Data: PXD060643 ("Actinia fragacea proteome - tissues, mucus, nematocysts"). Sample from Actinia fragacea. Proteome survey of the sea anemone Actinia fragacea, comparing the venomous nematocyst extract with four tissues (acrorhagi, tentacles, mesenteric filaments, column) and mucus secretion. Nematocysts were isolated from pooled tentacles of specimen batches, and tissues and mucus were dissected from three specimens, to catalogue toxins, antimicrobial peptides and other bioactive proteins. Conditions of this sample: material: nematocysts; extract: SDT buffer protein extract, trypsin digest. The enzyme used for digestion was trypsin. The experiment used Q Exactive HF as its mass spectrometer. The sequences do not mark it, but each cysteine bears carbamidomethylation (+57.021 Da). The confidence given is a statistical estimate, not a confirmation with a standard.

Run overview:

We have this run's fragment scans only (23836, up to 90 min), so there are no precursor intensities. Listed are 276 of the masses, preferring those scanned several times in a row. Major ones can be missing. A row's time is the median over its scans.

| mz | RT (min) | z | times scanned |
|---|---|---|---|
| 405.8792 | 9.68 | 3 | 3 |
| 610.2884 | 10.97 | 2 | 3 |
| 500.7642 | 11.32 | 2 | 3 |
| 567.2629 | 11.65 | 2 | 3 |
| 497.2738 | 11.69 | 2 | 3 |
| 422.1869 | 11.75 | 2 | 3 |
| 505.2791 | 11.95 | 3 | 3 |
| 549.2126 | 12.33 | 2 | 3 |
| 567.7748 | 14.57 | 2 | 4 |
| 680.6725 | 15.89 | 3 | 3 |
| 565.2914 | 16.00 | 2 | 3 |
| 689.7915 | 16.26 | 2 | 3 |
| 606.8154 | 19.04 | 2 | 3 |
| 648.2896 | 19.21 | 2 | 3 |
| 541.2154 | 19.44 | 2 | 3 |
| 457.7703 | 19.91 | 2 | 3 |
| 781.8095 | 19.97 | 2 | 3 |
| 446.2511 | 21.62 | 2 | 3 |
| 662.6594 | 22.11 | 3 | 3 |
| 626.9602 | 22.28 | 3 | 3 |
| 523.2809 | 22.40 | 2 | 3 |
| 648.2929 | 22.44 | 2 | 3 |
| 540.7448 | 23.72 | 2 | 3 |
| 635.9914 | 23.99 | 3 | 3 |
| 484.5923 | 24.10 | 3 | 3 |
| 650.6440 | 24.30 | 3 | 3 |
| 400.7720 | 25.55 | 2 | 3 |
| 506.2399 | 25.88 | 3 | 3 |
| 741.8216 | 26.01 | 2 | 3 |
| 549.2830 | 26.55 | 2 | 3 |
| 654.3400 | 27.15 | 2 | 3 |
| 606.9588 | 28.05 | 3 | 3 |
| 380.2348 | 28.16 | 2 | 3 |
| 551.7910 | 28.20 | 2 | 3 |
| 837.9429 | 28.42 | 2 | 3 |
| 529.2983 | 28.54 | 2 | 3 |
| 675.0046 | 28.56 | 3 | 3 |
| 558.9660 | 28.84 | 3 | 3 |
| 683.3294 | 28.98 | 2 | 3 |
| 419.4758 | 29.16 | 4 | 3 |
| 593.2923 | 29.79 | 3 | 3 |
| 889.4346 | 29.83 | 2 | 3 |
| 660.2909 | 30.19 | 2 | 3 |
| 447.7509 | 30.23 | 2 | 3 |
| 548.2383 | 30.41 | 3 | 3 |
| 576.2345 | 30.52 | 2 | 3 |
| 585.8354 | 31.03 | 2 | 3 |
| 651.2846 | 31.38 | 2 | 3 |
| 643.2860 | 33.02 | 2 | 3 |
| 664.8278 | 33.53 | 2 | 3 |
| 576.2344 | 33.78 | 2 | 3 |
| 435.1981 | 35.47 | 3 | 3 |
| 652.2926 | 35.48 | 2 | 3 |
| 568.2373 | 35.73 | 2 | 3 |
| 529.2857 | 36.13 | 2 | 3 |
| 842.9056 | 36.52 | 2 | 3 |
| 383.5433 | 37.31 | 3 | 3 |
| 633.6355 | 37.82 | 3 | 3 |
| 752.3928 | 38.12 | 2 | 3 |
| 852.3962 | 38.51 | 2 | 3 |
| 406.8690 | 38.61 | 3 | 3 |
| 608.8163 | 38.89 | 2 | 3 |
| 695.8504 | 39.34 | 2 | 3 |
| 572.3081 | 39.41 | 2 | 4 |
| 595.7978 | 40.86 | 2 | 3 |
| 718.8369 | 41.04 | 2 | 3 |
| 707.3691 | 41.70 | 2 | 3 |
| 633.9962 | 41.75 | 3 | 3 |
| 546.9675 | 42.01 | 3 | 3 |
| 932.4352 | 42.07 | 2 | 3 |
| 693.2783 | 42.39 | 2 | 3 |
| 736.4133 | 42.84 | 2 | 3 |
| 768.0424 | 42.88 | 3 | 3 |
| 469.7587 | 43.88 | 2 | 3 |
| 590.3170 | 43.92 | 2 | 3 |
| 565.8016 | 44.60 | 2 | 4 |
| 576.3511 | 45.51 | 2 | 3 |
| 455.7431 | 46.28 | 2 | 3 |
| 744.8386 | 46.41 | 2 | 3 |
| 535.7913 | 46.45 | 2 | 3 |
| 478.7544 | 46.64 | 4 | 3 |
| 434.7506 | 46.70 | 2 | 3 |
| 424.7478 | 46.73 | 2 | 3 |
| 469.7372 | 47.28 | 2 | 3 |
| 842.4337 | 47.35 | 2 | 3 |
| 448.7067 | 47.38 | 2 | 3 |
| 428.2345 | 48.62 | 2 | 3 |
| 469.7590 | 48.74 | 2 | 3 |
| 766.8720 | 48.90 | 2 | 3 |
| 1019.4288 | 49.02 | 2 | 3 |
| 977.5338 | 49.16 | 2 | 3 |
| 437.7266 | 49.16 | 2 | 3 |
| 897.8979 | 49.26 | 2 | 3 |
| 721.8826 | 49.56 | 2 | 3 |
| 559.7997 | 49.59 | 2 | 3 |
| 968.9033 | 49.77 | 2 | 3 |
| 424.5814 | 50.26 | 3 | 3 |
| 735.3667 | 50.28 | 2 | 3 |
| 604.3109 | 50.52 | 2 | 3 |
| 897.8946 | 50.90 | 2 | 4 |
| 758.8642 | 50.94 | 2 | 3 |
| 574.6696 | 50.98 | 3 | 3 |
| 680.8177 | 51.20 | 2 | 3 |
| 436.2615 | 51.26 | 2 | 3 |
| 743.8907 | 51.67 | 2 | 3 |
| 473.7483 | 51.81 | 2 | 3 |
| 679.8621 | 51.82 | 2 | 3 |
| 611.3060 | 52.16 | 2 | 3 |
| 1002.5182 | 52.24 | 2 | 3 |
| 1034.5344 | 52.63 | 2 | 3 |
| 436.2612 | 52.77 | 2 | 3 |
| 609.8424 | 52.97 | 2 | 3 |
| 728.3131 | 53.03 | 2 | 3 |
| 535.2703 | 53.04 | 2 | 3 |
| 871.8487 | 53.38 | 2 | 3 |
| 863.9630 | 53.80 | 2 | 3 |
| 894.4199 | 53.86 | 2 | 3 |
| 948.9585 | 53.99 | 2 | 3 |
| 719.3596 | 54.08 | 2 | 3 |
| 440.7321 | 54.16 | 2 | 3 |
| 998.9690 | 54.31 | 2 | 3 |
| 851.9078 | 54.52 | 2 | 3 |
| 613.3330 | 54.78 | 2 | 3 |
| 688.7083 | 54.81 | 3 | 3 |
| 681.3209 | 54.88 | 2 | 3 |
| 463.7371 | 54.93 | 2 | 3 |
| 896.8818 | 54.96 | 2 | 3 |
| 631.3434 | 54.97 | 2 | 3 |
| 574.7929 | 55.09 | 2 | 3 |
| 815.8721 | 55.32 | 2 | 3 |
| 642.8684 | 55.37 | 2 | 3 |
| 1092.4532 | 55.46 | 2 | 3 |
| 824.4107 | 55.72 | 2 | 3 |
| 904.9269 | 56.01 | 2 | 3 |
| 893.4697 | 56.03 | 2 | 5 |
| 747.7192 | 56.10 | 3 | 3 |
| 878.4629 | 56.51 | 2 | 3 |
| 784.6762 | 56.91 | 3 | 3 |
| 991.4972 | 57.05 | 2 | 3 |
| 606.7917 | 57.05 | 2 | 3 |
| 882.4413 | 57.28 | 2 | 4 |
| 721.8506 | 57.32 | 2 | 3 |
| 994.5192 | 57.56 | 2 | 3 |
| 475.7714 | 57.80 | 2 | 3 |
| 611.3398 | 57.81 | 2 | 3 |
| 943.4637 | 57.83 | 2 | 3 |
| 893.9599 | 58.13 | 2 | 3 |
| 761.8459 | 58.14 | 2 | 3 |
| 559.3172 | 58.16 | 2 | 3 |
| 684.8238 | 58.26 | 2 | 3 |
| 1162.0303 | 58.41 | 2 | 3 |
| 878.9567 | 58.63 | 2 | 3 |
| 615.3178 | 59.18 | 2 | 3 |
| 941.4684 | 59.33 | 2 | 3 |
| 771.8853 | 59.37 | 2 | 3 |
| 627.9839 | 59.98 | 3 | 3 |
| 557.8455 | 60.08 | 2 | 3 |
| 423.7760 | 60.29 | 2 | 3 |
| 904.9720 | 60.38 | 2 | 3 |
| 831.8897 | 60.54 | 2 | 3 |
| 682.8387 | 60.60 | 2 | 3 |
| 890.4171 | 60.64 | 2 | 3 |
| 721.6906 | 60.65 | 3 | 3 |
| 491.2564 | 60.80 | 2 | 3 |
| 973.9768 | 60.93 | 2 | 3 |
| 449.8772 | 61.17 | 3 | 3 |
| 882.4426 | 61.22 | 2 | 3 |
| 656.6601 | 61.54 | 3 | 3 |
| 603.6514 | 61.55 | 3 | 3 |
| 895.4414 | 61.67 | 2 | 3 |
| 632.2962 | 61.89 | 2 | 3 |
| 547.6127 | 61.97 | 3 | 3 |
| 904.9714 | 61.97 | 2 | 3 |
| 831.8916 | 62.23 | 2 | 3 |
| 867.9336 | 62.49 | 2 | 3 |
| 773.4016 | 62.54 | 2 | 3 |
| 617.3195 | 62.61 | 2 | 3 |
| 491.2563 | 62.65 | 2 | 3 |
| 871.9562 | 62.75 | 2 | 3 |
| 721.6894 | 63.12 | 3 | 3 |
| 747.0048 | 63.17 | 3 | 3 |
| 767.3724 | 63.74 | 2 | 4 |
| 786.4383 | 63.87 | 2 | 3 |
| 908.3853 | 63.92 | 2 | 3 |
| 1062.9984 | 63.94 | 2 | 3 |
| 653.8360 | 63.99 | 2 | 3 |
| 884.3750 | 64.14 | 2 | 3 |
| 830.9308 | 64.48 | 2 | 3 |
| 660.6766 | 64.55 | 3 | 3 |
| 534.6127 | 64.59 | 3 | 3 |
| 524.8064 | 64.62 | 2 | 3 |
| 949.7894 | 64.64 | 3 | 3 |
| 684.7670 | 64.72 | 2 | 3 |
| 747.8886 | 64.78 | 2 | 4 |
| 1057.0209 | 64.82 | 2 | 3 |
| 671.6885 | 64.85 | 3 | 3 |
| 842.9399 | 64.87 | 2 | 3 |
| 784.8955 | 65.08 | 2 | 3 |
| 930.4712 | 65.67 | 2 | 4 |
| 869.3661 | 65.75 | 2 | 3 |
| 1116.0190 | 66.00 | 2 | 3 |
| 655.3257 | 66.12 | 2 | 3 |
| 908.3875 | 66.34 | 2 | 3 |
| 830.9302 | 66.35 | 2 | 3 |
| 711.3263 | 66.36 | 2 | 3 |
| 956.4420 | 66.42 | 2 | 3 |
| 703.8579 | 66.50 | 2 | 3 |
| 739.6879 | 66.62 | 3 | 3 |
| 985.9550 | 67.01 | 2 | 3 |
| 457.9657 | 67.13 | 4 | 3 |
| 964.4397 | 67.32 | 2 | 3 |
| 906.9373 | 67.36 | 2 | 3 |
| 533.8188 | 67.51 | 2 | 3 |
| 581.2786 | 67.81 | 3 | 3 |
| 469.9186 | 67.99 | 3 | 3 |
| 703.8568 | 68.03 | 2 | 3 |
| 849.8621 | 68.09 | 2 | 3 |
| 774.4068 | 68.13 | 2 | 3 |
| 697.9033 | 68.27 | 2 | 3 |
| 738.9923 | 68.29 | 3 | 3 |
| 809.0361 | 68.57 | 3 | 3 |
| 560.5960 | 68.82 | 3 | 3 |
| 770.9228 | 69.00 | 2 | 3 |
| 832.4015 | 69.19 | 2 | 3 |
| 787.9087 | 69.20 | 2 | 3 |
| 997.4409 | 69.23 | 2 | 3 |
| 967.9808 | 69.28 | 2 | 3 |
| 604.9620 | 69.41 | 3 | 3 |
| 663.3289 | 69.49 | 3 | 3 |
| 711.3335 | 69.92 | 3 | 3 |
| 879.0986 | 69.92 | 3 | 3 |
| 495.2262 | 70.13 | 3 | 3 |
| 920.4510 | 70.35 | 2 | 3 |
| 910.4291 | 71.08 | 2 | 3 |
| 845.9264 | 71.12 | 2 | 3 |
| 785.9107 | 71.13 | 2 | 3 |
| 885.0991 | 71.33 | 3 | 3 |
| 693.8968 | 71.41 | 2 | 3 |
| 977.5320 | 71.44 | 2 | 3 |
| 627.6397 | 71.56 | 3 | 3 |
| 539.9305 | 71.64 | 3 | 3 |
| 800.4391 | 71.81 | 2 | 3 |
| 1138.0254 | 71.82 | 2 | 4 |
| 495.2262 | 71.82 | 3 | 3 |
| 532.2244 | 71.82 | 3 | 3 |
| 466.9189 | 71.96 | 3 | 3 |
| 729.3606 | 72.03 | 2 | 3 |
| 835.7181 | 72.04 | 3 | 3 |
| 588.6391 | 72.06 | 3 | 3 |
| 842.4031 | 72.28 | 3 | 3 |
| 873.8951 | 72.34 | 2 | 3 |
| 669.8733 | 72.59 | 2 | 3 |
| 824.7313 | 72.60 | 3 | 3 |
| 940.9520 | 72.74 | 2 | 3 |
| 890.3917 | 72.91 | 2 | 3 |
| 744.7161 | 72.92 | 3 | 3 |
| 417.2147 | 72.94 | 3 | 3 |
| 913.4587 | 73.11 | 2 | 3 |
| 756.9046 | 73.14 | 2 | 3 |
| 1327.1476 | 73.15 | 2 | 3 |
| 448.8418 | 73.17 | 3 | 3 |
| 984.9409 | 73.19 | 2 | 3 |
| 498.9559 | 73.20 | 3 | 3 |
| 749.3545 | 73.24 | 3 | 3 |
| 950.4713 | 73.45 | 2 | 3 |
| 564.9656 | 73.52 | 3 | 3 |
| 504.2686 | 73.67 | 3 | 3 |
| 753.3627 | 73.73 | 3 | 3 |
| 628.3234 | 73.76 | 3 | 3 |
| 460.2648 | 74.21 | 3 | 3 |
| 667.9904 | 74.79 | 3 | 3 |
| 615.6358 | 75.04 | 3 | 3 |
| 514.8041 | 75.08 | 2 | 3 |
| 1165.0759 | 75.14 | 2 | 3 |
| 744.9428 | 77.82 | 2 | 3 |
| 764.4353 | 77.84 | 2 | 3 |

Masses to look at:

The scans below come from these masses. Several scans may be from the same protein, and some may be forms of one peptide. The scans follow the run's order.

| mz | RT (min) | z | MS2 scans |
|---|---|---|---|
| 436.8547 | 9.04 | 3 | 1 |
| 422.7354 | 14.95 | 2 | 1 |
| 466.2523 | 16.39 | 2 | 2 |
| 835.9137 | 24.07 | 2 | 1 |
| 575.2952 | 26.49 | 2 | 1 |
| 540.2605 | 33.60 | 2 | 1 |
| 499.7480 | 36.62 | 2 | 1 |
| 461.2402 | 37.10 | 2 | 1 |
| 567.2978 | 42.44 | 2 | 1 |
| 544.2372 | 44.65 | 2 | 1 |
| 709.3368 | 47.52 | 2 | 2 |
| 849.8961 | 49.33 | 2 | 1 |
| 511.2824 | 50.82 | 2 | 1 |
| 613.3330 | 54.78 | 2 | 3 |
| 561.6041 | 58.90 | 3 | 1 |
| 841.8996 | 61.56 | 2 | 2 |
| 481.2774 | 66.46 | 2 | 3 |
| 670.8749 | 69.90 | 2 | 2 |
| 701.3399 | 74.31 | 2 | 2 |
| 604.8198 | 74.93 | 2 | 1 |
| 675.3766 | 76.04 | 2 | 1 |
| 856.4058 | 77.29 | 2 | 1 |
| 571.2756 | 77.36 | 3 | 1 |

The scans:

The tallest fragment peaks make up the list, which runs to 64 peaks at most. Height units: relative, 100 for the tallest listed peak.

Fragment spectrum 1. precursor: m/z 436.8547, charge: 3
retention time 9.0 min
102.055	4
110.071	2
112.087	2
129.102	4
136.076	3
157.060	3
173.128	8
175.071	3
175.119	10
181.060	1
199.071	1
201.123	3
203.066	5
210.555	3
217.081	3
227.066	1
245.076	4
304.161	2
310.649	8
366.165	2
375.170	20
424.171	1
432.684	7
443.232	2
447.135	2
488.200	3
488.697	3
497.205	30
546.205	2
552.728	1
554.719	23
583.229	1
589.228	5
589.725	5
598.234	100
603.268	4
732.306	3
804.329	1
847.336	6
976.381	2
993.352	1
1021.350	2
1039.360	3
Best match: ISDEDECRER
Reliability: confident, 99%
Matched peaks: imm. E = 102.055, imm. R-NH3 = 112.087, a2 = 173.128, int. SD-CO = 175.071, y1 = 175.119, b2 = 201.123, int. SD = 203.066, int. DE-CO = 217.081, int. DE-H2O = 227.066, int. DE = 245.076, y2 = 304.161, y4++ = 310.649, y5-H2O++ = 366.165, y5++ = 375.170, y6-NH3++ = 424.171, y6++ = 432.684, y3-NH3 = 443.232, int. SDED = 447.135, y7-H2O++ = 488.200, y7-NH3++ = 488.697, y7++ = 497.205, y8-NH3++ = 546.205, y8++ = 554.719, y9-H2O++ = 589.228, y9-NH3++ = 589.725, y9++ = 598.234, y4-NH3 = 603.268, y5-NH3 = 732.306, y6-NH3 = 847.336, y7-NH3 = 976.381

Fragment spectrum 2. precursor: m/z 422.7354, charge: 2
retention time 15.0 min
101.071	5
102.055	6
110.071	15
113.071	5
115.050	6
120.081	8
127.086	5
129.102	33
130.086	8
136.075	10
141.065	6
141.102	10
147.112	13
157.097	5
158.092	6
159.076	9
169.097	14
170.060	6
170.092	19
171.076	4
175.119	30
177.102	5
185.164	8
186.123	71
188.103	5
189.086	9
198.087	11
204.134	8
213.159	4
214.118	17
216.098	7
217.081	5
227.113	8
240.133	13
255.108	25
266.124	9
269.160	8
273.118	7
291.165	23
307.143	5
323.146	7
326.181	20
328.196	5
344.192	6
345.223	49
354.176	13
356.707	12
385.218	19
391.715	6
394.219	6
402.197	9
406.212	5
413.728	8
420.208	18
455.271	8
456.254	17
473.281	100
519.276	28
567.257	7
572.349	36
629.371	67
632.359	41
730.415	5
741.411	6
Best match: GGTGVQGIR
Reliability: confident, 99%
Matched peaks: imm. Q = 101.071, b2 = 115.050, int. GV-CO = 129.102, int. GT-H2O = 141.065, int. GV = 157.097, y1-NH3 = 158.092, int. GT = 159.076, y1 = 175.119, a3 = 188.103, b3-H2O = 198.087, b3 = 216.098, b4-H2O = 255.108, b4 = 273.118, y3-NH3 = 328.196, y3 = 345.223, b5-H2O = 354.176, y7-H2O++ = 356.707, y8-H2O++ = 385.218, y8++ = 394.219, precursor-H2O++ = 413.728, y4-H2O = 455.271, y4-NH3 = 456.254, y4 = 473.281, y5 = 572.349, y6 = 629.371, y7 = 730.415

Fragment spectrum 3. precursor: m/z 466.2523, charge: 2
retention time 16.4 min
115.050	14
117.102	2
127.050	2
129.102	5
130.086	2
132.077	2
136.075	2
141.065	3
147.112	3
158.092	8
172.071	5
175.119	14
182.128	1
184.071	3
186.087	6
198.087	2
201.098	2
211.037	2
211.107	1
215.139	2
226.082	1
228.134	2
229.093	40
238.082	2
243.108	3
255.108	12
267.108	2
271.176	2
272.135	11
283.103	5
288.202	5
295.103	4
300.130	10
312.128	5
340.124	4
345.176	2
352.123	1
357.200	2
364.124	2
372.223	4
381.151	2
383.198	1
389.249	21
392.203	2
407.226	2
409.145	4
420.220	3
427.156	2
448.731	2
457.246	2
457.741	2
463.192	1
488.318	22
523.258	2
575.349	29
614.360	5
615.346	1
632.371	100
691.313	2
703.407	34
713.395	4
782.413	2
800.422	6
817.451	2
Best match: GGNAGSVTLR
Reliability: confident, 99%
Matched peaks: b2 = 115.050, y1-NH3 = 158.092, int. GN = 172.071, y1 = 175.119, int. NA = 186.087, a3 = 201.098, int. TL = 215.139, b3 = 229.093, int. GNA = 243.108, y2-NH3 = 271.176, a4 = 272.135, b4-NH3 = 283.103, y2 = 288.202, b4 = 300.130, b5-NH3 = 340.124, int. GSVT = 345.176, y3-NH3 = 372.223, y3 = 389.249, b6-NH3 = 427.156, precursor-H2O++ = 457.246, precursor-NH3++ = 457.741, y4 = 488.318, y5 = 575.349, y6-H2O = 614.360, y6-NH3 = 615.346, y6 = 632.371, y7 = 703.407, y8-NH3 = 800.422, y8 = 817.451

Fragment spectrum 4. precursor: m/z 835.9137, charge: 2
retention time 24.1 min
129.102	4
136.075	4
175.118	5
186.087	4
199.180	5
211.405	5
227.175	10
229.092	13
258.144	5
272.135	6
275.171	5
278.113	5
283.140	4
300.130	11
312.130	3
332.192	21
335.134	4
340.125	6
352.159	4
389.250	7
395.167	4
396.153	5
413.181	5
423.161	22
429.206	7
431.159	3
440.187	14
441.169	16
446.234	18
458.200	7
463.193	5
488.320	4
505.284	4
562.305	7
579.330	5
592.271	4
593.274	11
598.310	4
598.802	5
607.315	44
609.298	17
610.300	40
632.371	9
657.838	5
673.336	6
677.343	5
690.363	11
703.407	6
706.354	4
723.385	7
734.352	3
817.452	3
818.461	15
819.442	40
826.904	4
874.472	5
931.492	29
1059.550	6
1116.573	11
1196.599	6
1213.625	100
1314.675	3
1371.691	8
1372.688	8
Against scan 3, this peptide measures about 739.32 Da heavier. The peaks in common include that scan's b3, b4, y1, y3, y4, y6, y7 and y8. Shifted by that mass: scan 3's y5 to 1314.675 (y14 here).
Best match: GGNAGTPGQGGNAGSVTLR
Reliability: confident, 99%
Matched peaks: y1 = 175.118, int. NA = 186.087, b3 = 229.092, a4 = 272.135, int. PGQ = 283.140, b4 = 300.130, b5-NH3 = 340.125, y3 = 389.250, b6-H2O = 440.187, b6-NH3 = 441.169, b6 = 458.200, y4 = 488.320, y13-H2O++ = 598.310, y13-NH3++ = 598.802, y13++ = 607.315, y6 = 632.371, y14++ = 657.838, y15-H2O++ = 677.343, y7 = 703.407, y8 = 817.452, precursor-H2O++ = 826.904, y9 = 874.472, y10 = 931.492, y11 = 1059.550, y12 = 1116.573, y13-NH3 = 1196.599, y13 = 1213.625, y14 = 1314.675, y15 = 1371.691, y15 iso1 = 1372.688

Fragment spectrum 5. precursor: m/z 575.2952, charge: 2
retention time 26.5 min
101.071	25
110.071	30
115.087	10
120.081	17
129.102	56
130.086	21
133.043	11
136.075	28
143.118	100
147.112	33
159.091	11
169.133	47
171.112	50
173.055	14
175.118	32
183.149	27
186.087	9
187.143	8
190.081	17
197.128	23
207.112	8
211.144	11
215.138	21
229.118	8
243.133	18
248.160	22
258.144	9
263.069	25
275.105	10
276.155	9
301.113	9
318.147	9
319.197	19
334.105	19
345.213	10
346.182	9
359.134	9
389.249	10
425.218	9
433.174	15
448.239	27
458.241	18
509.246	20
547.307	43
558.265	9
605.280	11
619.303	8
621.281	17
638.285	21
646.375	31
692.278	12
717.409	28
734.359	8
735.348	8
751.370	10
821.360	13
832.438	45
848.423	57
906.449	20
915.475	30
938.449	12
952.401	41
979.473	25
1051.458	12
Best match: AVM[Oxidation]DAVVEATK
Reliability: confident, 99%
Matched peaks: y1-H2O = 129.102, y1-NH3 = 130.086, a2 = 143.118, y1 = 147.112, b2 = 171.112, y2 = 248.160, b3 = 318.147, y3 = 319.197, int. M[Oxidation]DA = 334.105, b4 = 433.174, y4 = 448.239, y5 = 547.307, y6 = 646.375, y7 = 717.409, y8 = 832.438, y9-CH4SO = 915.475, y9 = 979.473
Likely interfering peptide: DGQPLEYGGGR [z=2] - b2 = 173.055, y1 = 175.118, b3 = 301.113, y4 = 346.182, y5 = 509.246, y6 = 638.285, y7 = 751.370, y8 = 848.423

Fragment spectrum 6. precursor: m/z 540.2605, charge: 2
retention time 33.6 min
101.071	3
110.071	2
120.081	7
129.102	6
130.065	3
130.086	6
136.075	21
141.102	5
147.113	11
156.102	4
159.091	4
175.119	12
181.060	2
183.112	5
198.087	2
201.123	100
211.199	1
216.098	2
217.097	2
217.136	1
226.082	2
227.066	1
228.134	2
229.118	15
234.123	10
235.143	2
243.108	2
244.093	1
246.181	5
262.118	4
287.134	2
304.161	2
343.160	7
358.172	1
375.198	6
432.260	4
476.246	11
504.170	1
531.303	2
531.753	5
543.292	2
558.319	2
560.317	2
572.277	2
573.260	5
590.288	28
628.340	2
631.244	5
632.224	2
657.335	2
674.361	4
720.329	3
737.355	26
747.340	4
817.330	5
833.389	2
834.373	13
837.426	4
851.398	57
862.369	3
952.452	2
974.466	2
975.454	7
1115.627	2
Best match: DINFNTAER
Reliability: confident, 99%
Matched peaks: imm. F = 120.081, y1 = 175.119, int. NT-H2O = 198.087, a2 = 201.123, int. NT = 216.098, int. IN = 228.134, b2 = 229.118, int. NF-CO = 234.123, int. NF = 262.118, y2-NH3 = 287.134, y2 = 304.161, b3 = 343.160, y3-NH3 = 358.172, y3 = 375.198, y4 = 476.246, y5-H2O = 572.277, y5-NH3 = 573.260, y5 = 590.288, y6-NH3 = 720.329, y6 = 737.355, y7-H2O = 833.389, y7-NH3 = 834.373, y7 = 851.398

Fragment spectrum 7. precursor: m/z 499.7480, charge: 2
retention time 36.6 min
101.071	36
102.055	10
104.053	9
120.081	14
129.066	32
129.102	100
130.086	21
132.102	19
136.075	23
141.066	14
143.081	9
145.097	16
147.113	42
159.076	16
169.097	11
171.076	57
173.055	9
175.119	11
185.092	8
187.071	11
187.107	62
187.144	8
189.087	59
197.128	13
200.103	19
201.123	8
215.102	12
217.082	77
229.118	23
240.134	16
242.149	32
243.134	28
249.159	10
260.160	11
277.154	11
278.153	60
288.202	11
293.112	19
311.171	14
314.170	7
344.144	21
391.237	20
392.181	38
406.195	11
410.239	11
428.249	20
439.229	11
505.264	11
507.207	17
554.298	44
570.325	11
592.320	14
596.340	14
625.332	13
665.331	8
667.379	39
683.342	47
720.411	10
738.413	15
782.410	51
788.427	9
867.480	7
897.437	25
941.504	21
Best match: TDVEYIMK
Reliability: confident, 99%
Matched peaks: imm. E = 102.055, imm. M = 104.053, y1-H2O = 129.102, y1-NH3 = 130.086, imm. Y = 136.075, y1 = 147.113, a2 = 189.087, b2 = 217.082, y2 = 278.153, int. DVE = 344.144, y3 = 391.237, int. VEY = 392.181, int. EYI = 406.195, int. VEYI = 505.264, int. DVEY = 507.207, y4 = 554.298, y5-H2O = 665.331, y5 = 683.342, y6 = 782.410, y7 = 897.437

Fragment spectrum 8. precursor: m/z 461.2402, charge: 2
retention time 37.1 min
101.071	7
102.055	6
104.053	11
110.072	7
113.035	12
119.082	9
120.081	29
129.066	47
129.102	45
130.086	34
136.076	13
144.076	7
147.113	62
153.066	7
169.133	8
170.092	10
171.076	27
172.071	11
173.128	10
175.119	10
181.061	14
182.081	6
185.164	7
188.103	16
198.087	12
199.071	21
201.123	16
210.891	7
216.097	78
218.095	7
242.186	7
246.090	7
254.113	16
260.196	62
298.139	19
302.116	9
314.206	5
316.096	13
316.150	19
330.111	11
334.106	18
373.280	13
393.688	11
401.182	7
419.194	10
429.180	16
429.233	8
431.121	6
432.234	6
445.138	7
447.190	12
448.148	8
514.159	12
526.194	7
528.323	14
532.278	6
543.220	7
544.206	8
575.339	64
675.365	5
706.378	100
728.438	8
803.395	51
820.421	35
Best match: TNMDSLLK
Reliability: confident, 99%
Matched peaks: imm. M = 104.053, y1-H2O = 129.102, y1-NH3 = 130.086, y1 = 147.113, int. SL-CO = 173.128, a2 = 188.103, b2-H2O = 198.087, b2-NH3 = 199.071, int. SL = 201.123, b2 = 216.097, int. NM-CO = 218.095, y2-H2O = 242.186, int. NM = 246.090, y2 = 260.196, int. DSL-H2O = 298.139, int. SLL = 314.206, int. MDS-H2O = 316.096, int. DSL = 316.150, b3-NH3 = 330.111, int. MDS = 334.106, y3 = 373.280, int. DSLL = 429.233, b4-NH3 = 445.138, int. MDSL = 447.190, int. NMDS = 448.148, y5 = 575.339, y6 = 706.378, y7-NH3 = 803.395, y7 = 820.421

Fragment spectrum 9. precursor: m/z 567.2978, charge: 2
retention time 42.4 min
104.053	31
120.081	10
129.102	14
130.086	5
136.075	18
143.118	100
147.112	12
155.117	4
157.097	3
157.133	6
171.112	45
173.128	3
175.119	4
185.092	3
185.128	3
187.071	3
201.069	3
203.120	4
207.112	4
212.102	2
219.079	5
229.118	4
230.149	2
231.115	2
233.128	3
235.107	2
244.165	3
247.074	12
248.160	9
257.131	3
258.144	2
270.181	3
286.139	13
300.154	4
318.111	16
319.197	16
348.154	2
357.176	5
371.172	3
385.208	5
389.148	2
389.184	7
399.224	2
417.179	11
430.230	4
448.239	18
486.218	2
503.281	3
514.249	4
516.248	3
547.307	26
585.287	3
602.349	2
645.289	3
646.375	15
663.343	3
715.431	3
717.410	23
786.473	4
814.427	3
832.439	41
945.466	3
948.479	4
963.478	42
Compared with scan 5, the neutral mass is about 15.99 Da lighter. Recurring here: scan 5's y1, y2, y3, y4, y5, y6, y7 and y8. Moved by the same mass: scan 5's b4 to 417.179, y9 to 963.478.
Best match: AVMDAVVEATK
Reliability: confident, 99%
Matched peaks: imm. M = 104.053, y1-H2O = 129.102, y1-NH3 = 130.086, a2 = 143.118, y1 = 147.112, b2 = 171.112, int. DA = 187.071, int. VM-CO = 203.120, int. MD-CO = 219.079, int. VE = 229.118, y2-H2O = 230.149, int. VM = 231.115, int. MD = 247.074, y2 = 248.160, int. AVV = 270.181, int. DAV = 286.139, int. VEA = 300.154, int. MDA = 318.111, y3 = 319.197, int. DAVV = 385.208, a4 = 389.184, int. AVVE = 399.224, b4 = 417.179, y4-H2O = 430.230, y4 = 448.239, y5 = 547.307, y6 = 646.375, y7 = 717.410, y8-H2O = 814.427, y8 = 832.439, y9-H2O = 945.466, y9 = 963.478

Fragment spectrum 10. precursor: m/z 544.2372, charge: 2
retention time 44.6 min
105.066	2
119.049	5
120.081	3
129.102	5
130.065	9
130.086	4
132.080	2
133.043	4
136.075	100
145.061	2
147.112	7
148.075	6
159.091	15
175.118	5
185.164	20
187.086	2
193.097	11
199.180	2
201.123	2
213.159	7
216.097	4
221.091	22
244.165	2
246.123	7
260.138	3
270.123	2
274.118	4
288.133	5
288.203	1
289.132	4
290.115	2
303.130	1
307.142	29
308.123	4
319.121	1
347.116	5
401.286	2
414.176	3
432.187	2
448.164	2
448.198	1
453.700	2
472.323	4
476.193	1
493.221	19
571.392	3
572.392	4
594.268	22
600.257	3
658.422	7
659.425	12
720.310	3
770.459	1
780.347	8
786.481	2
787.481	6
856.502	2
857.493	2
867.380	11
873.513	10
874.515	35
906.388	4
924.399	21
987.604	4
Best match: YGSWTWCK
Reliability: confident, 99%
Matched peaks: y1-H2O = 129.102, y1-NH3 = 130.086, imm. C(cam) = 133.043, imm. Y = 136.075, int. GS = 145.061, y1 = 147.112, imm. W = 159.091, a2 = 193.097, b2 = 221.091, int. SW-CO = 246.123, int. WT-CO = 260.138, int. WT-H2O = 270.123, int. SW = 274.118, int. WT = 288.133, y2-H2O = 289.132, b3-H2O = 290.115, y2 = 307.142, b3 = 308.123, int. WC-CO = 319.121, int. WC = 347.116, int. GSWT = 432.187, int. TWC = 448.164, y7-H2O++ = 453.700, b4-H2O = 476.193, y3 = 493.221, y4 = 594.268, y5 = 780.347, y6 = 867.380, y7-H2O = 906.388, y7 = 924.399
Likely interfering peptide: VISQSVAILR [z=2] - y1 = 175.118, b2 = 213.159, y2 = 288.203, y3 = 401.286, y4 = 472.323, y5 = 571.392, y6 = 658.422, y7 = 786.481, y8 = 873.513

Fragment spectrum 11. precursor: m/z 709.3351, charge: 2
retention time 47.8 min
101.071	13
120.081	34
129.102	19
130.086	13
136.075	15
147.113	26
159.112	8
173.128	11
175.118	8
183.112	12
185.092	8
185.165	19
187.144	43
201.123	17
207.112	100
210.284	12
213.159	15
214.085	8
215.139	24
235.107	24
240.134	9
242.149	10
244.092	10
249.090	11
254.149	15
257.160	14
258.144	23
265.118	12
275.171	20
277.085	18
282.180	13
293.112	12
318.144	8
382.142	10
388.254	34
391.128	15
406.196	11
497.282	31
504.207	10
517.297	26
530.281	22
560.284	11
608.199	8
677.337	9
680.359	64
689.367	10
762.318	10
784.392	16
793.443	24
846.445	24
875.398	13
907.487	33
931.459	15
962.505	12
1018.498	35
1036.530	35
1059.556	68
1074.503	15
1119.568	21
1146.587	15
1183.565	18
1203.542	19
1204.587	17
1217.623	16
Best match: SFM[Oxidation]ENIYELQK
Reliability: confident, 99%
Matched peaks: imm. Q = 101.071, imm. F = 120.081, y1-H2O = 129.102, y1-NH3 = 130.086, imm. Y = 136.075, y1 = 147.113, a2 = 207.112, b2 = 235.107, y2-H2O = 257.160, y2-NH3 = 258.144, y2 = 275.171, b3-CH4SO = 318.144, b3 = 382.142, y3 = 388.254, int. M[Oxidation]EN = 391.128, int. IYE = 406.196, int. M[Oxidation]ENI = 504.207, y4 = 517.297, b5-NH3 = 608.199, precursor-CH4SO++ = 677.337, y5 = 680.359, y6 = 793.443, y7 = 907.487, y8 = 1036.530, y9-CH4SO = 1119.568, y9 = 1183.565

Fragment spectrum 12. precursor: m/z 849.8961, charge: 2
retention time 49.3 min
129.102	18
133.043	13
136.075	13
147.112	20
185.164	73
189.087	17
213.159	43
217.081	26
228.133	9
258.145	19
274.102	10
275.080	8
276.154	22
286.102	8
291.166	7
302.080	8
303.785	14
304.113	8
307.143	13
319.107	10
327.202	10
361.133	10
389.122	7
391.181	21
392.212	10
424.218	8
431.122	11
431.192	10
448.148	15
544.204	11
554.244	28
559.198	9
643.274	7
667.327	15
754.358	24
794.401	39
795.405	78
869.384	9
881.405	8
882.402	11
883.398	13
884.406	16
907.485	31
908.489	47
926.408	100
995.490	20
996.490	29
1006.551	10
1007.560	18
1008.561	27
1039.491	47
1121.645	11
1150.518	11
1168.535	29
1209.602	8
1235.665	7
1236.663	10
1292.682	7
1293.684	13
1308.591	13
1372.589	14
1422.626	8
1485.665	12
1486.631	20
Best match: VLNGM[Oxidation]EIGDSLYDEK
Reliability: confident, 99%
Matched peaks: y1-H2O = 129.102, imm. Y = 136.075, y1 = 147.112, a2 = 185.164, b2 = 213.159, int. LN = 228.133, y2-H2O = 258.145, y2 = 276.154, int. NGM[Oxidation] = 319.107, b3 = 327.202, y3 = 391.181, int. NGM[Oxidation]E = 448.148, y4 = 554.244, b6-NH3 = 643.274, y5 = 667.327, y6 = 754.358, y7 = 869.384, y8 = 926.408, y9 = 1039.491, y10-H2O = 1150.518, y10 = 1168.535, y12-CH4SO = 1308.591, y12 = 1372.589, y13-CH4SO = 1422.626, y13 = 1486.631

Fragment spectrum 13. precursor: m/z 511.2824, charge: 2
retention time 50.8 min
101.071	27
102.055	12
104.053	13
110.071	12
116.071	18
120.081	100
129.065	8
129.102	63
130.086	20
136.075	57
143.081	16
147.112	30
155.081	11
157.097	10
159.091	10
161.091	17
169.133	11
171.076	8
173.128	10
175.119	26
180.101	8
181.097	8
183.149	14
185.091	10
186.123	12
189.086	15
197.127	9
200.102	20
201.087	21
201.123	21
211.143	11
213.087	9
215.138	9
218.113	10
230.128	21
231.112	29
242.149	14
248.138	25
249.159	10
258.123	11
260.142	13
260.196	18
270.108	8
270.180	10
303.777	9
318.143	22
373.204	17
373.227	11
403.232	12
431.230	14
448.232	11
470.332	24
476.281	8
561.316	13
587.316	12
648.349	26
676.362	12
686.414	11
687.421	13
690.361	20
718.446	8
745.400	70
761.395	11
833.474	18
Best match: STDTFPLLK
Reliability: probable, 85%
Other candidates: other (unlikely, 15%)
Matched peaks: imm. F = 120.081, y1-H2O = 129.102, y1-NH3 = 130.086, y1 = 147.112, a2 = 161.091, b2-H2O = 171.076, b2 = 189.086, y2 = 260.196, y4 = 470.332, y6 = 718.446, y7 = 833.474

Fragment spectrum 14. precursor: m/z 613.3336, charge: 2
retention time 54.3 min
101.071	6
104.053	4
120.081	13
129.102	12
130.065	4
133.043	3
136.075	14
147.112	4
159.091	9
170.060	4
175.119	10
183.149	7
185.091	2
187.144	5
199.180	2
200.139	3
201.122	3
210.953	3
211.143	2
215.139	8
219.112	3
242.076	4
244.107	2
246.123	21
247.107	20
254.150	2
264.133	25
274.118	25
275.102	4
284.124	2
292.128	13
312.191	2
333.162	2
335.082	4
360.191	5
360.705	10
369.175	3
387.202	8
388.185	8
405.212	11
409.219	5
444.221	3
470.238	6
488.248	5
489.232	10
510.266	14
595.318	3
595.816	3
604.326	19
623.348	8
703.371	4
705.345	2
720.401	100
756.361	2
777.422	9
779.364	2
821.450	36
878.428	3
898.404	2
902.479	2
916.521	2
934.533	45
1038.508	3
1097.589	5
Best match: QYLTPITSFR
Reliability: confident, 99%
Matched peaks: a1 = 101.071, imm. F = 120.081, imm. Y = 136.075, y1 = 175.119, int. PI-CO = 183.149, int. LT-CO = 187.144, int. PI = 211.143, int. LT = 215.139, a2 = 264.133, b2-H2O = 274.118, b2-NH3 = 275.102, b2 = 292.128, int. LTP = 312.191, y6++ = 360.705, b3-H2O = 387.202, b3-NH3 = 388.185, b3 = 405.212, y3 = 409.219, b4-H2O = 488.248, b4-NH3 = 489.232, y4 = 510.266, precursor-H2O++ = 604.326, y5 = 623.348, y6-NH3 = 703.371, y6 = 720.401, y7 = 821.450, y8-H2O = 916.521, y8 = 934.533, y9 = 1097.589

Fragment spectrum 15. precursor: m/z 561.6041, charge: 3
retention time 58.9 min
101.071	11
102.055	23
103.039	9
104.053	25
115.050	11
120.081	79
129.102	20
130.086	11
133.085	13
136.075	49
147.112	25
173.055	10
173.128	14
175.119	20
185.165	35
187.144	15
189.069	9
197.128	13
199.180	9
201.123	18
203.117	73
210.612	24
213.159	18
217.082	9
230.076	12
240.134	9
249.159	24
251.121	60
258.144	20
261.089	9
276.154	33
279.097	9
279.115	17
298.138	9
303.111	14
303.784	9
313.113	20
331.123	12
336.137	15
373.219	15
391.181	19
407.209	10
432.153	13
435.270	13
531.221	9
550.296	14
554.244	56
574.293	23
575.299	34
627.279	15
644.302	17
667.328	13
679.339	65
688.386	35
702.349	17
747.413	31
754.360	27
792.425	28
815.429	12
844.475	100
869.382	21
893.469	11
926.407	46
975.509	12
Against scan 12, this peptide measures about 15.99 Da lighter. Recurring here: scan 12's y1, y2, y3, y4, y5, y6, y7 and y8.
Best match: VLNGMEIGDSLYDEK
Reliability: confident, 99%
Matched peaks: imm. E = 102.055, imm. M = 104.053, y1-H2O = 129.102, y1-NH3 = 130.086, imm. Y = 136.075, y1 = 147.112, a2 = 185.165, b2 = 213.159, y2-H2O = 258.144, y2 = 276.154, int. NGM = 303.111, y3 = 391.181, int. NGME = 432.153, y4 = 554.244, b6-NH3 = 627.279, b6 = 644.302, y5 = 667.328, y6 = 754.360, y7 = 869.382, y8 = 926.407

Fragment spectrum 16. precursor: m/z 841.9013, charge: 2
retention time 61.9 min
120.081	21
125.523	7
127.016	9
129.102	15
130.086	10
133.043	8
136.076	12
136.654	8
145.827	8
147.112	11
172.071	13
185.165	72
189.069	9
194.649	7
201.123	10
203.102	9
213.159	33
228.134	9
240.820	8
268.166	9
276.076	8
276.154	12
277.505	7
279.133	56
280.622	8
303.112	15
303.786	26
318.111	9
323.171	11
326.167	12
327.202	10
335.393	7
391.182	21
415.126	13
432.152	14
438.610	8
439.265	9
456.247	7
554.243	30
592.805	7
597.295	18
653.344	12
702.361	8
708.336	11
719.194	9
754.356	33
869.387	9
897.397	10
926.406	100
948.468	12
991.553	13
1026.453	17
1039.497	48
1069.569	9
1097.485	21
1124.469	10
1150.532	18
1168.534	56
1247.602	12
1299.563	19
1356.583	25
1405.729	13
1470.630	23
Same neutral mass as scan 15, at another charge, but 3 min later. The peaks in common include that scan's b2, y1, y2, y3, y4, y6, y7 and y8.
Best match: VLNGMEIGDSLYDEK
Reliability: confident, 99%
Matched peaks: y1-H2O = 129.102, y1-NH3 = 130.086, imm. Y = 136.076, y1 = 147.112, int. NG = 172.071, a2 = 185.165, int. GM = 189.069, int. SL = 201.123, b2 = 213.159, int. LN = 228.134, y2 = 276.154, int. NGM = 303.112, int. GME = 318.111, b3 = 327.202, y3 = 391.182, int. NGME = 432.152, y4 = 554.243, y6 = 754.356, y7 = 869.387, y8 = 926.406, y9 = 1039.497, y10-H2O = 1150.532, y10 = 1168.534, y11 = 1299.563, y12 = 1356.583, y13 = 1470.630

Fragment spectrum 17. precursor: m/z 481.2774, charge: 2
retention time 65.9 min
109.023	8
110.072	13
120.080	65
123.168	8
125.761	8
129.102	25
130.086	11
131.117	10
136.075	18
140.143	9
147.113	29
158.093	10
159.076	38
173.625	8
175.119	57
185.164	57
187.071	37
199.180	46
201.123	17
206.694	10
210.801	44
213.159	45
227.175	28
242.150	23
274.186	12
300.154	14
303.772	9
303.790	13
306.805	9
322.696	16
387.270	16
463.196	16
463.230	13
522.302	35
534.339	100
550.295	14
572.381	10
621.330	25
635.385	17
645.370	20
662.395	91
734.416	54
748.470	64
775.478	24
Best match: DALQFLVR
Reliability: confident, 99%
Matched peaks: imm. F = 120.080, y1-NH3 = 158.093, a2 = 159.076, y1 = 175.119, int. LV-CO = 185.164, b2 = 187.071, int. LV = 213.159, int. LQ = 242.150, y2 = 274.186, b3 = 300.154, y3 = 387.270, y4 = 534.339, y5-NH3 = 645.370, y5 = 662.395, y6 = 775.478

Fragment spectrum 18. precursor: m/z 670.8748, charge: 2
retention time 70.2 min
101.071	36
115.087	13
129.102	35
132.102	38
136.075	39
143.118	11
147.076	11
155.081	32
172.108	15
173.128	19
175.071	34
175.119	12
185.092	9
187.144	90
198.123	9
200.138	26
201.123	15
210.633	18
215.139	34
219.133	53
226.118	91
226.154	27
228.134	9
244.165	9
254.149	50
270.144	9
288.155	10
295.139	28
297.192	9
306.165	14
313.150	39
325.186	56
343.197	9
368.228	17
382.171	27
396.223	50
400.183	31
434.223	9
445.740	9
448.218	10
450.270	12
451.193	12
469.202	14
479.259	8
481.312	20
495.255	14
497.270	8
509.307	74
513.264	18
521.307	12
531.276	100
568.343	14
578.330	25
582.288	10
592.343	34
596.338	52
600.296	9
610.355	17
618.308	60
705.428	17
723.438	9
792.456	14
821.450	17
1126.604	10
Best match: TLPGVAALSPQSSI
Reliability: confident, 99%
Matched peaks: imm. Q = 101.071, y1 = 132.102, a2 = 187.144, y2-H2O = 201.123, b2 = 215.139, y2 = 219.133, int. GVA = 228.134, int. PGV = 254.149, y3-H2O = 288.155, int. SPQ-H2O = 295.139, y3 = 306.165, int. SPQ = 313.150, int. PGVA = 325.186, int. AALS = 343.197, int. PGVAA = 396.223, int. SPQS = 400.183, y4 = 434.223, b5-H2O = 450.270, int. PGVAAL = 509.307, y5-H2O = 513.264, b6-H2O = 521.307, y5 = 531.276, b7-H2O = 592.343, y6-H2O = 600.296, b7 = 610.355, y6 = 618.308, b8-H2O = 705.428, b8 = 723.438, b9-H2O = 792.456, y12 = 1126.604

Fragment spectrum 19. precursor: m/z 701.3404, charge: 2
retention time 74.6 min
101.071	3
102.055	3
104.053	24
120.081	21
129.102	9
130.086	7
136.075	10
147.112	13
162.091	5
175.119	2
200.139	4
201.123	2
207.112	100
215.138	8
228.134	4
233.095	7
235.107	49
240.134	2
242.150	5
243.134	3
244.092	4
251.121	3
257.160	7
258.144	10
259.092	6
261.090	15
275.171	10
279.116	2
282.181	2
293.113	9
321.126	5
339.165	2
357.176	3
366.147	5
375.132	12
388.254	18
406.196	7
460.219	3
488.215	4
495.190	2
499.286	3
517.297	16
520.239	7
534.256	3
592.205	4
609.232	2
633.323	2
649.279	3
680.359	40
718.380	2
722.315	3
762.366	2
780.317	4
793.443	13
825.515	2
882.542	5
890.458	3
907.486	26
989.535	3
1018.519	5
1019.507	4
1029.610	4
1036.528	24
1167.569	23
Against scan 11, this peptide measures about 15.99 Da lighter. Shared peaks include scan 11's y1, y2, y3, y4, y5, y6, y7 and y8. Shifted by that mass: that scan's b3 to 366.147, y9 to 1167.569.
Best match: SFMENIYELQK
Reliability: confident, 99%
Matched peaks: imm. Q = 101.071, imm. E = 102.055, imm. M = 104.053, imm. F = 120.081, y1-H2O = 129.102, y1-NH3 = 130.086, imm. Y = 136.075, y1 = 147.112, int. NI-CO = 200.139, a2 = 207.112, int. EL-CO = 215.138, int. NI = 228.134, int. ME-CO = 233.095, b2 = 235.107, int. LQ = 242.150, int. EL = 243.134, int. EN = 244.092, int. FM-CO = 251.121, y2-H2O = 257.160, y2-NH3 = 258.144, int. ME = 261.090, y2 = 275.171, int. FM = 279.116, int. YE = 293.113, int. ENI-H2O = 339.165, int. ENI = 357.176, b3 = 366.147, int. MEN = 375.132, y3 = 388.254, int. IYE = 406.196, int. MENI = 488.215, b4 = 495.190, y4-H2O = 499.286, y4 = 517.297, int. ENIY = 520.239, int. YELQ = 534.256, b5-NH3 = 592.205, b5 = 609.232, y5 = 680.359, b6 = 722.315, y6 = 793.443, y7-NH3 = 890.458, y7 = 907.486, y8-H2O = 1018.519, y8-NH3 = 1019.507, y8 = 1036.528, y9 = 1167.569

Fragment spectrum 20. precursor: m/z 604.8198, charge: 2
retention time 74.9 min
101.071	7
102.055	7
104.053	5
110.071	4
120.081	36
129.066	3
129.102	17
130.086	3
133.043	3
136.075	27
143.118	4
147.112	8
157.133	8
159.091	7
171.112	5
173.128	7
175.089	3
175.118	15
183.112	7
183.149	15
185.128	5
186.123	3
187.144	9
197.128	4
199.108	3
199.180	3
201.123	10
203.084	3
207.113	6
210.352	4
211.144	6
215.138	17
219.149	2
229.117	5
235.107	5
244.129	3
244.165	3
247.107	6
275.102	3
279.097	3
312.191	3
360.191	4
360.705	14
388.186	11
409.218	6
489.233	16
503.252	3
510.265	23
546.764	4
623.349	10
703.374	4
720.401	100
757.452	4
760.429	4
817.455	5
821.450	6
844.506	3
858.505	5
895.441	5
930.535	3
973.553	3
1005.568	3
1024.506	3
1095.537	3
Relative to scan 14, the neutral mass is about 17.03 Da lighter. Recurring here: scan 14's y1, y3, y4, y5, y6, y6++ and y7. Moved by the same mass: scan 14's b2 to 275.102, b3 to 388.186.
Best match: [Gln->pyro-Glu]-QYLTPITSFR
Reliability: confident, 99%
Matched peaks: imm. Q = 101.071, imm. F = 120.081, imm. Y = 136.075, int. TP-CO = 171.112, y1 = 175.118, int. PI-CO = 183.149, int. LT-CO = 187.144, int. LT-H2O = 197.128, int. TP = 199.108, int. SF-CO = 207.113, int. PI = 211.144, int. LT = 215.138, int. SF = 235.107, a2 = 247.107, b2 = 275.102, int. LTP = 312.191, a3 = 360.191, y6++ = 360.705, b3 = 388.186, y3 = 409.218, b4 = 489.233, y4 = 510.265, y5 = 623.349, y6-NH3 = 703.374, y6 = 720.401, y7 = 821.450

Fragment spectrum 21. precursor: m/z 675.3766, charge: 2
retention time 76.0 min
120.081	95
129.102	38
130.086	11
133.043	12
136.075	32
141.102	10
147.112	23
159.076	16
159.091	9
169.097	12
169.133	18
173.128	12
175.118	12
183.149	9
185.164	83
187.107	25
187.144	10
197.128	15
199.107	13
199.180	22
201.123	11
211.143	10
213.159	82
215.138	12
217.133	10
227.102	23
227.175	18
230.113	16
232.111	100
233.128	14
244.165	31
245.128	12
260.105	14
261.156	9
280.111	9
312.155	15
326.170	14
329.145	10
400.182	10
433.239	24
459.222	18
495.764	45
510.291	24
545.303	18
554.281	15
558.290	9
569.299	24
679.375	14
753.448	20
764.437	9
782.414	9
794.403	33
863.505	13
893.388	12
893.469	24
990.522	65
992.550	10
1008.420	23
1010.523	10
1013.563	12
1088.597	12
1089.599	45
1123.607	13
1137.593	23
Best match: LVFPVDFVTANK
Reliability: confident, 99%
Matched peaks: imm. F = 120.081, y1-H2O = 129.102, y1-NH3 = 130.086, y1 = 147.112, int. PV-CO = 169.133, int. VT-CO = 173.128, a2 = 185.164, int. PV = 197.128, int. VT = 201.123, b2 = 213.159, int. FP-CO = 217.133, int. FP = 245.128, y2 = 261.156, int. PVD = 312.155, y4 = 433.239, int. FPVD = 459.222, y9++ = 495.764, int. PVDFV = 558.290, y10++ = 569.299, y6 = 679.375, y7 = 794.403, y8 = 893.469, y9 = 990.522, b10 = 1089.599, y10 = 1137.593

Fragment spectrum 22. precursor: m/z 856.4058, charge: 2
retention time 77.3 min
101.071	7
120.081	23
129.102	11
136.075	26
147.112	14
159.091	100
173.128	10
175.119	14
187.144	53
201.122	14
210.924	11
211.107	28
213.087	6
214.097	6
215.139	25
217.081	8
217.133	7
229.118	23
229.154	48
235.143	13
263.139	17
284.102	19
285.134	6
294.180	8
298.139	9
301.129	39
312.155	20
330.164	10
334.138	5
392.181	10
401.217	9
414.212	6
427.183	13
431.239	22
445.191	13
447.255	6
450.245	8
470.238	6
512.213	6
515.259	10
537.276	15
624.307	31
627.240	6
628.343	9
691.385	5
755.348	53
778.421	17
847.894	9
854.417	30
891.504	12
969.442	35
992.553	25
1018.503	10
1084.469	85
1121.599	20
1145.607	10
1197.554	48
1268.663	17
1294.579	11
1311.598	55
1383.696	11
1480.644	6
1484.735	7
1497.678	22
Best match: TLWNLDDVMSSFQR
Reliability: confident, 99%
Matched peaks: imm. Q = 101.071, imm. F = 120.081, imm. W = 159.091, y1 = 175.119, a2 = 187.144, int. LD-CO = 201.122, b2 = 215.139, int. LD = 229.118, int. WN = 301.129, b3 = 401.217, int. LWN = 414.212, y3 = 450.245, b4 = 515.259, y4 = 537.276, y5 = 624.307, b5 = 628.343, y6 = 755.348, precursor-NH3++ = 847.894, y7 = 854.417, y8 = 969.442, y9 = 1084.469, y10 = 1197.554, y11-NH3 = 1294.579, y11 = 1311.598, y12-NH3 = 1480.644, y12 = 1497.678

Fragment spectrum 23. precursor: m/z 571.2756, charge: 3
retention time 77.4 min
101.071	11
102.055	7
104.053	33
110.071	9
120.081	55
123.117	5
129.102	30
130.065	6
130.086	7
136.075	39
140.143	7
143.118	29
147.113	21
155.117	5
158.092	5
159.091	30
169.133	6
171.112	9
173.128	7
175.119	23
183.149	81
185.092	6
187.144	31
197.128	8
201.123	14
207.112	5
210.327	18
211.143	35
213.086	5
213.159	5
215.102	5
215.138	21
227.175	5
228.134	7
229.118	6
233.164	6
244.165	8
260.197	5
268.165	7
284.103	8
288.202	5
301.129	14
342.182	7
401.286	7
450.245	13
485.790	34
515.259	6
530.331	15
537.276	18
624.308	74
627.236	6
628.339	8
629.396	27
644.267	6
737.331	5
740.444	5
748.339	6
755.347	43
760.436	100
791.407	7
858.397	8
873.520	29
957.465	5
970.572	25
The same neutral mass as scan 22, in a different charge state and at about the same time. The peaks in common include scan 22's b2, b4, b5, y1, y3, y4, y5 and y6.
Best match: TLWNLDDVMSSFQR
Reliability: confident, 99%
Matched peaks: imm. Q = 101.071, imm. M = 104.053, imm. F = 120.081, y1-NH3 = 158.092, imm. W = 159.091, y1 = 175.119, a2 = 187.144, b2-H2O = 197.128, b2 = 215.138, y3 = 450.245, b4 = 515.259, y4 = 537.276, y5 = 624.308, b5 = 628.339, y6-H2O = 737.331, y6 = 755.347, b7 = 858.397, b8 = 957.465

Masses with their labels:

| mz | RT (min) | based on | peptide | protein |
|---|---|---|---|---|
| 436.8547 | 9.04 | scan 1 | ISDEDECRER | a variant or close relative of Uncharacterized protein LOC116296688 (A0A6P8HZ90) |
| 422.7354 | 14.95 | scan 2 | GGTGVQGIR | Uncharacterized protein LOC116296688 (A0A6P8HZ90) |
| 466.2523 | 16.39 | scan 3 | GGNAGSVTLR | Uncharacterized protein LOC116296688 (A0A6P8HZ90) |
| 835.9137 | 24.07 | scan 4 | GGNAGTPGQGGNAGSVTLR | a variant or close relative of Uncharacterized protein LOC116296688 (A0A6P8HZ90) |
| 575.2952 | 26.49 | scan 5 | AVM[Oxidation]DAVVEATK | Phosphoglycerate kinase (A0A6P8IBD6) |
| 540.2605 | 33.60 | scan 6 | DINFNTAER | Uncharacterized protein LOC116296688 (A0A6P8HZ90) |
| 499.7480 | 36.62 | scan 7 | TDVEYIMK | Uncharacterized protein LOC116296688 (A0A6P8HZ90) |
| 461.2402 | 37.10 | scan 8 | TNMDSLLK | Uncharacterized protein LOC116296688 (A0A6P8HZ90) |
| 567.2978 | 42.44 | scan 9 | AVMDAVVEATK | Phosphoglycerate kinase (A0A6P8IBD6) |
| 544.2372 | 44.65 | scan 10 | YGSWTWCK | Uncharacterized protein LOC116296688 (A0A6P8HZ90) |
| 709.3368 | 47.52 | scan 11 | SFM[Oxidation]ENIYELQK | a variant or close relative of Uncharacterized protein LOC116296688 (A0A6P8HZ90) |
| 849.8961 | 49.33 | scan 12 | VLNGM[Oxidation]EIGDSLYDEK | Phosphoglycerate kinase (A0A6P8IBD6) |
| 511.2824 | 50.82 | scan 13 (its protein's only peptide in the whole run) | STDTFPLLK | Uncharacterized protein LOC116303322 (A0A6P8IPC8) (rests on one peptide) |
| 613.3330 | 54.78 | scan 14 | QYLTPITSFR | a variant or close relative of Uncharacterized protein LOC116296688 (A0A6P8HZ90) |
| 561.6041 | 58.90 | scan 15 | VLNGMEIGDSLYDEK | Phosphoglycerate kinase (A0A6P8IBD6) |
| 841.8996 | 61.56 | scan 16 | VLNGMEIGDSLYDEK | Phosphoglycerate kinase (A0A6P8IBD6) |
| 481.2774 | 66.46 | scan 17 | DALQFLVR | Uncharacterized protein LOC116296688 (A0A6P8HZ90) |
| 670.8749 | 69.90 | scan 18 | TLPGVAALSPQSSI | Phosphoglycerate kinase (A0A6P8IBD6) |
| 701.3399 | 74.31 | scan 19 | SFMENIYELQK | a variant or close relative of Uncharacterized protein LOC116296688 (A0A6P8HZ90) |
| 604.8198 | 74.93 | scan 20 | [Gln->pyro-Glu]-QYLTPITSFR | a variant or close relative of Uncharacterized protein LOC116296688 (A0A6P8HZ90) |
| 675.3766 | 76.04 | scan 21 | LVFPVDFVTANK | Phosphoglycerate kinase (A0A6P8IBD6) |
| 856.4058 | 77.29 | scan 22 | TLWNLDDVMSSFQR | a variant or close relative of Uncharacterized protein LOC116296688 (A0A6P8HZ90) |
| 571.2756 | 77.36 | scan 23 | TLWNLDDVMSSFQR | a variant or close relative of Uncharacterized protein LOC116296688 (A0A6P8HZ90) |

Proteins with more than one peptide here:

- Scans 1, 2, 3, 4, 6, 7, 8, 10, 11, 14, 17, 19, 20, 22 and 23: 12 peptides of Uncharacterized protein LOC116296688 (LOC116296688, A0A6P8HZ90, Actinia tenebrosa) or of its close relatives.
- Scans 5, 9, 12, 15, 16, 18 and 21: 4 peptides of Phosphoglycerate kinase (LOC116299999, A0A6P8IBD6, Actinia tenebrosa). These scans cover residues 245-259, 278-289, 352-362 and 405-418 of its 418 residues.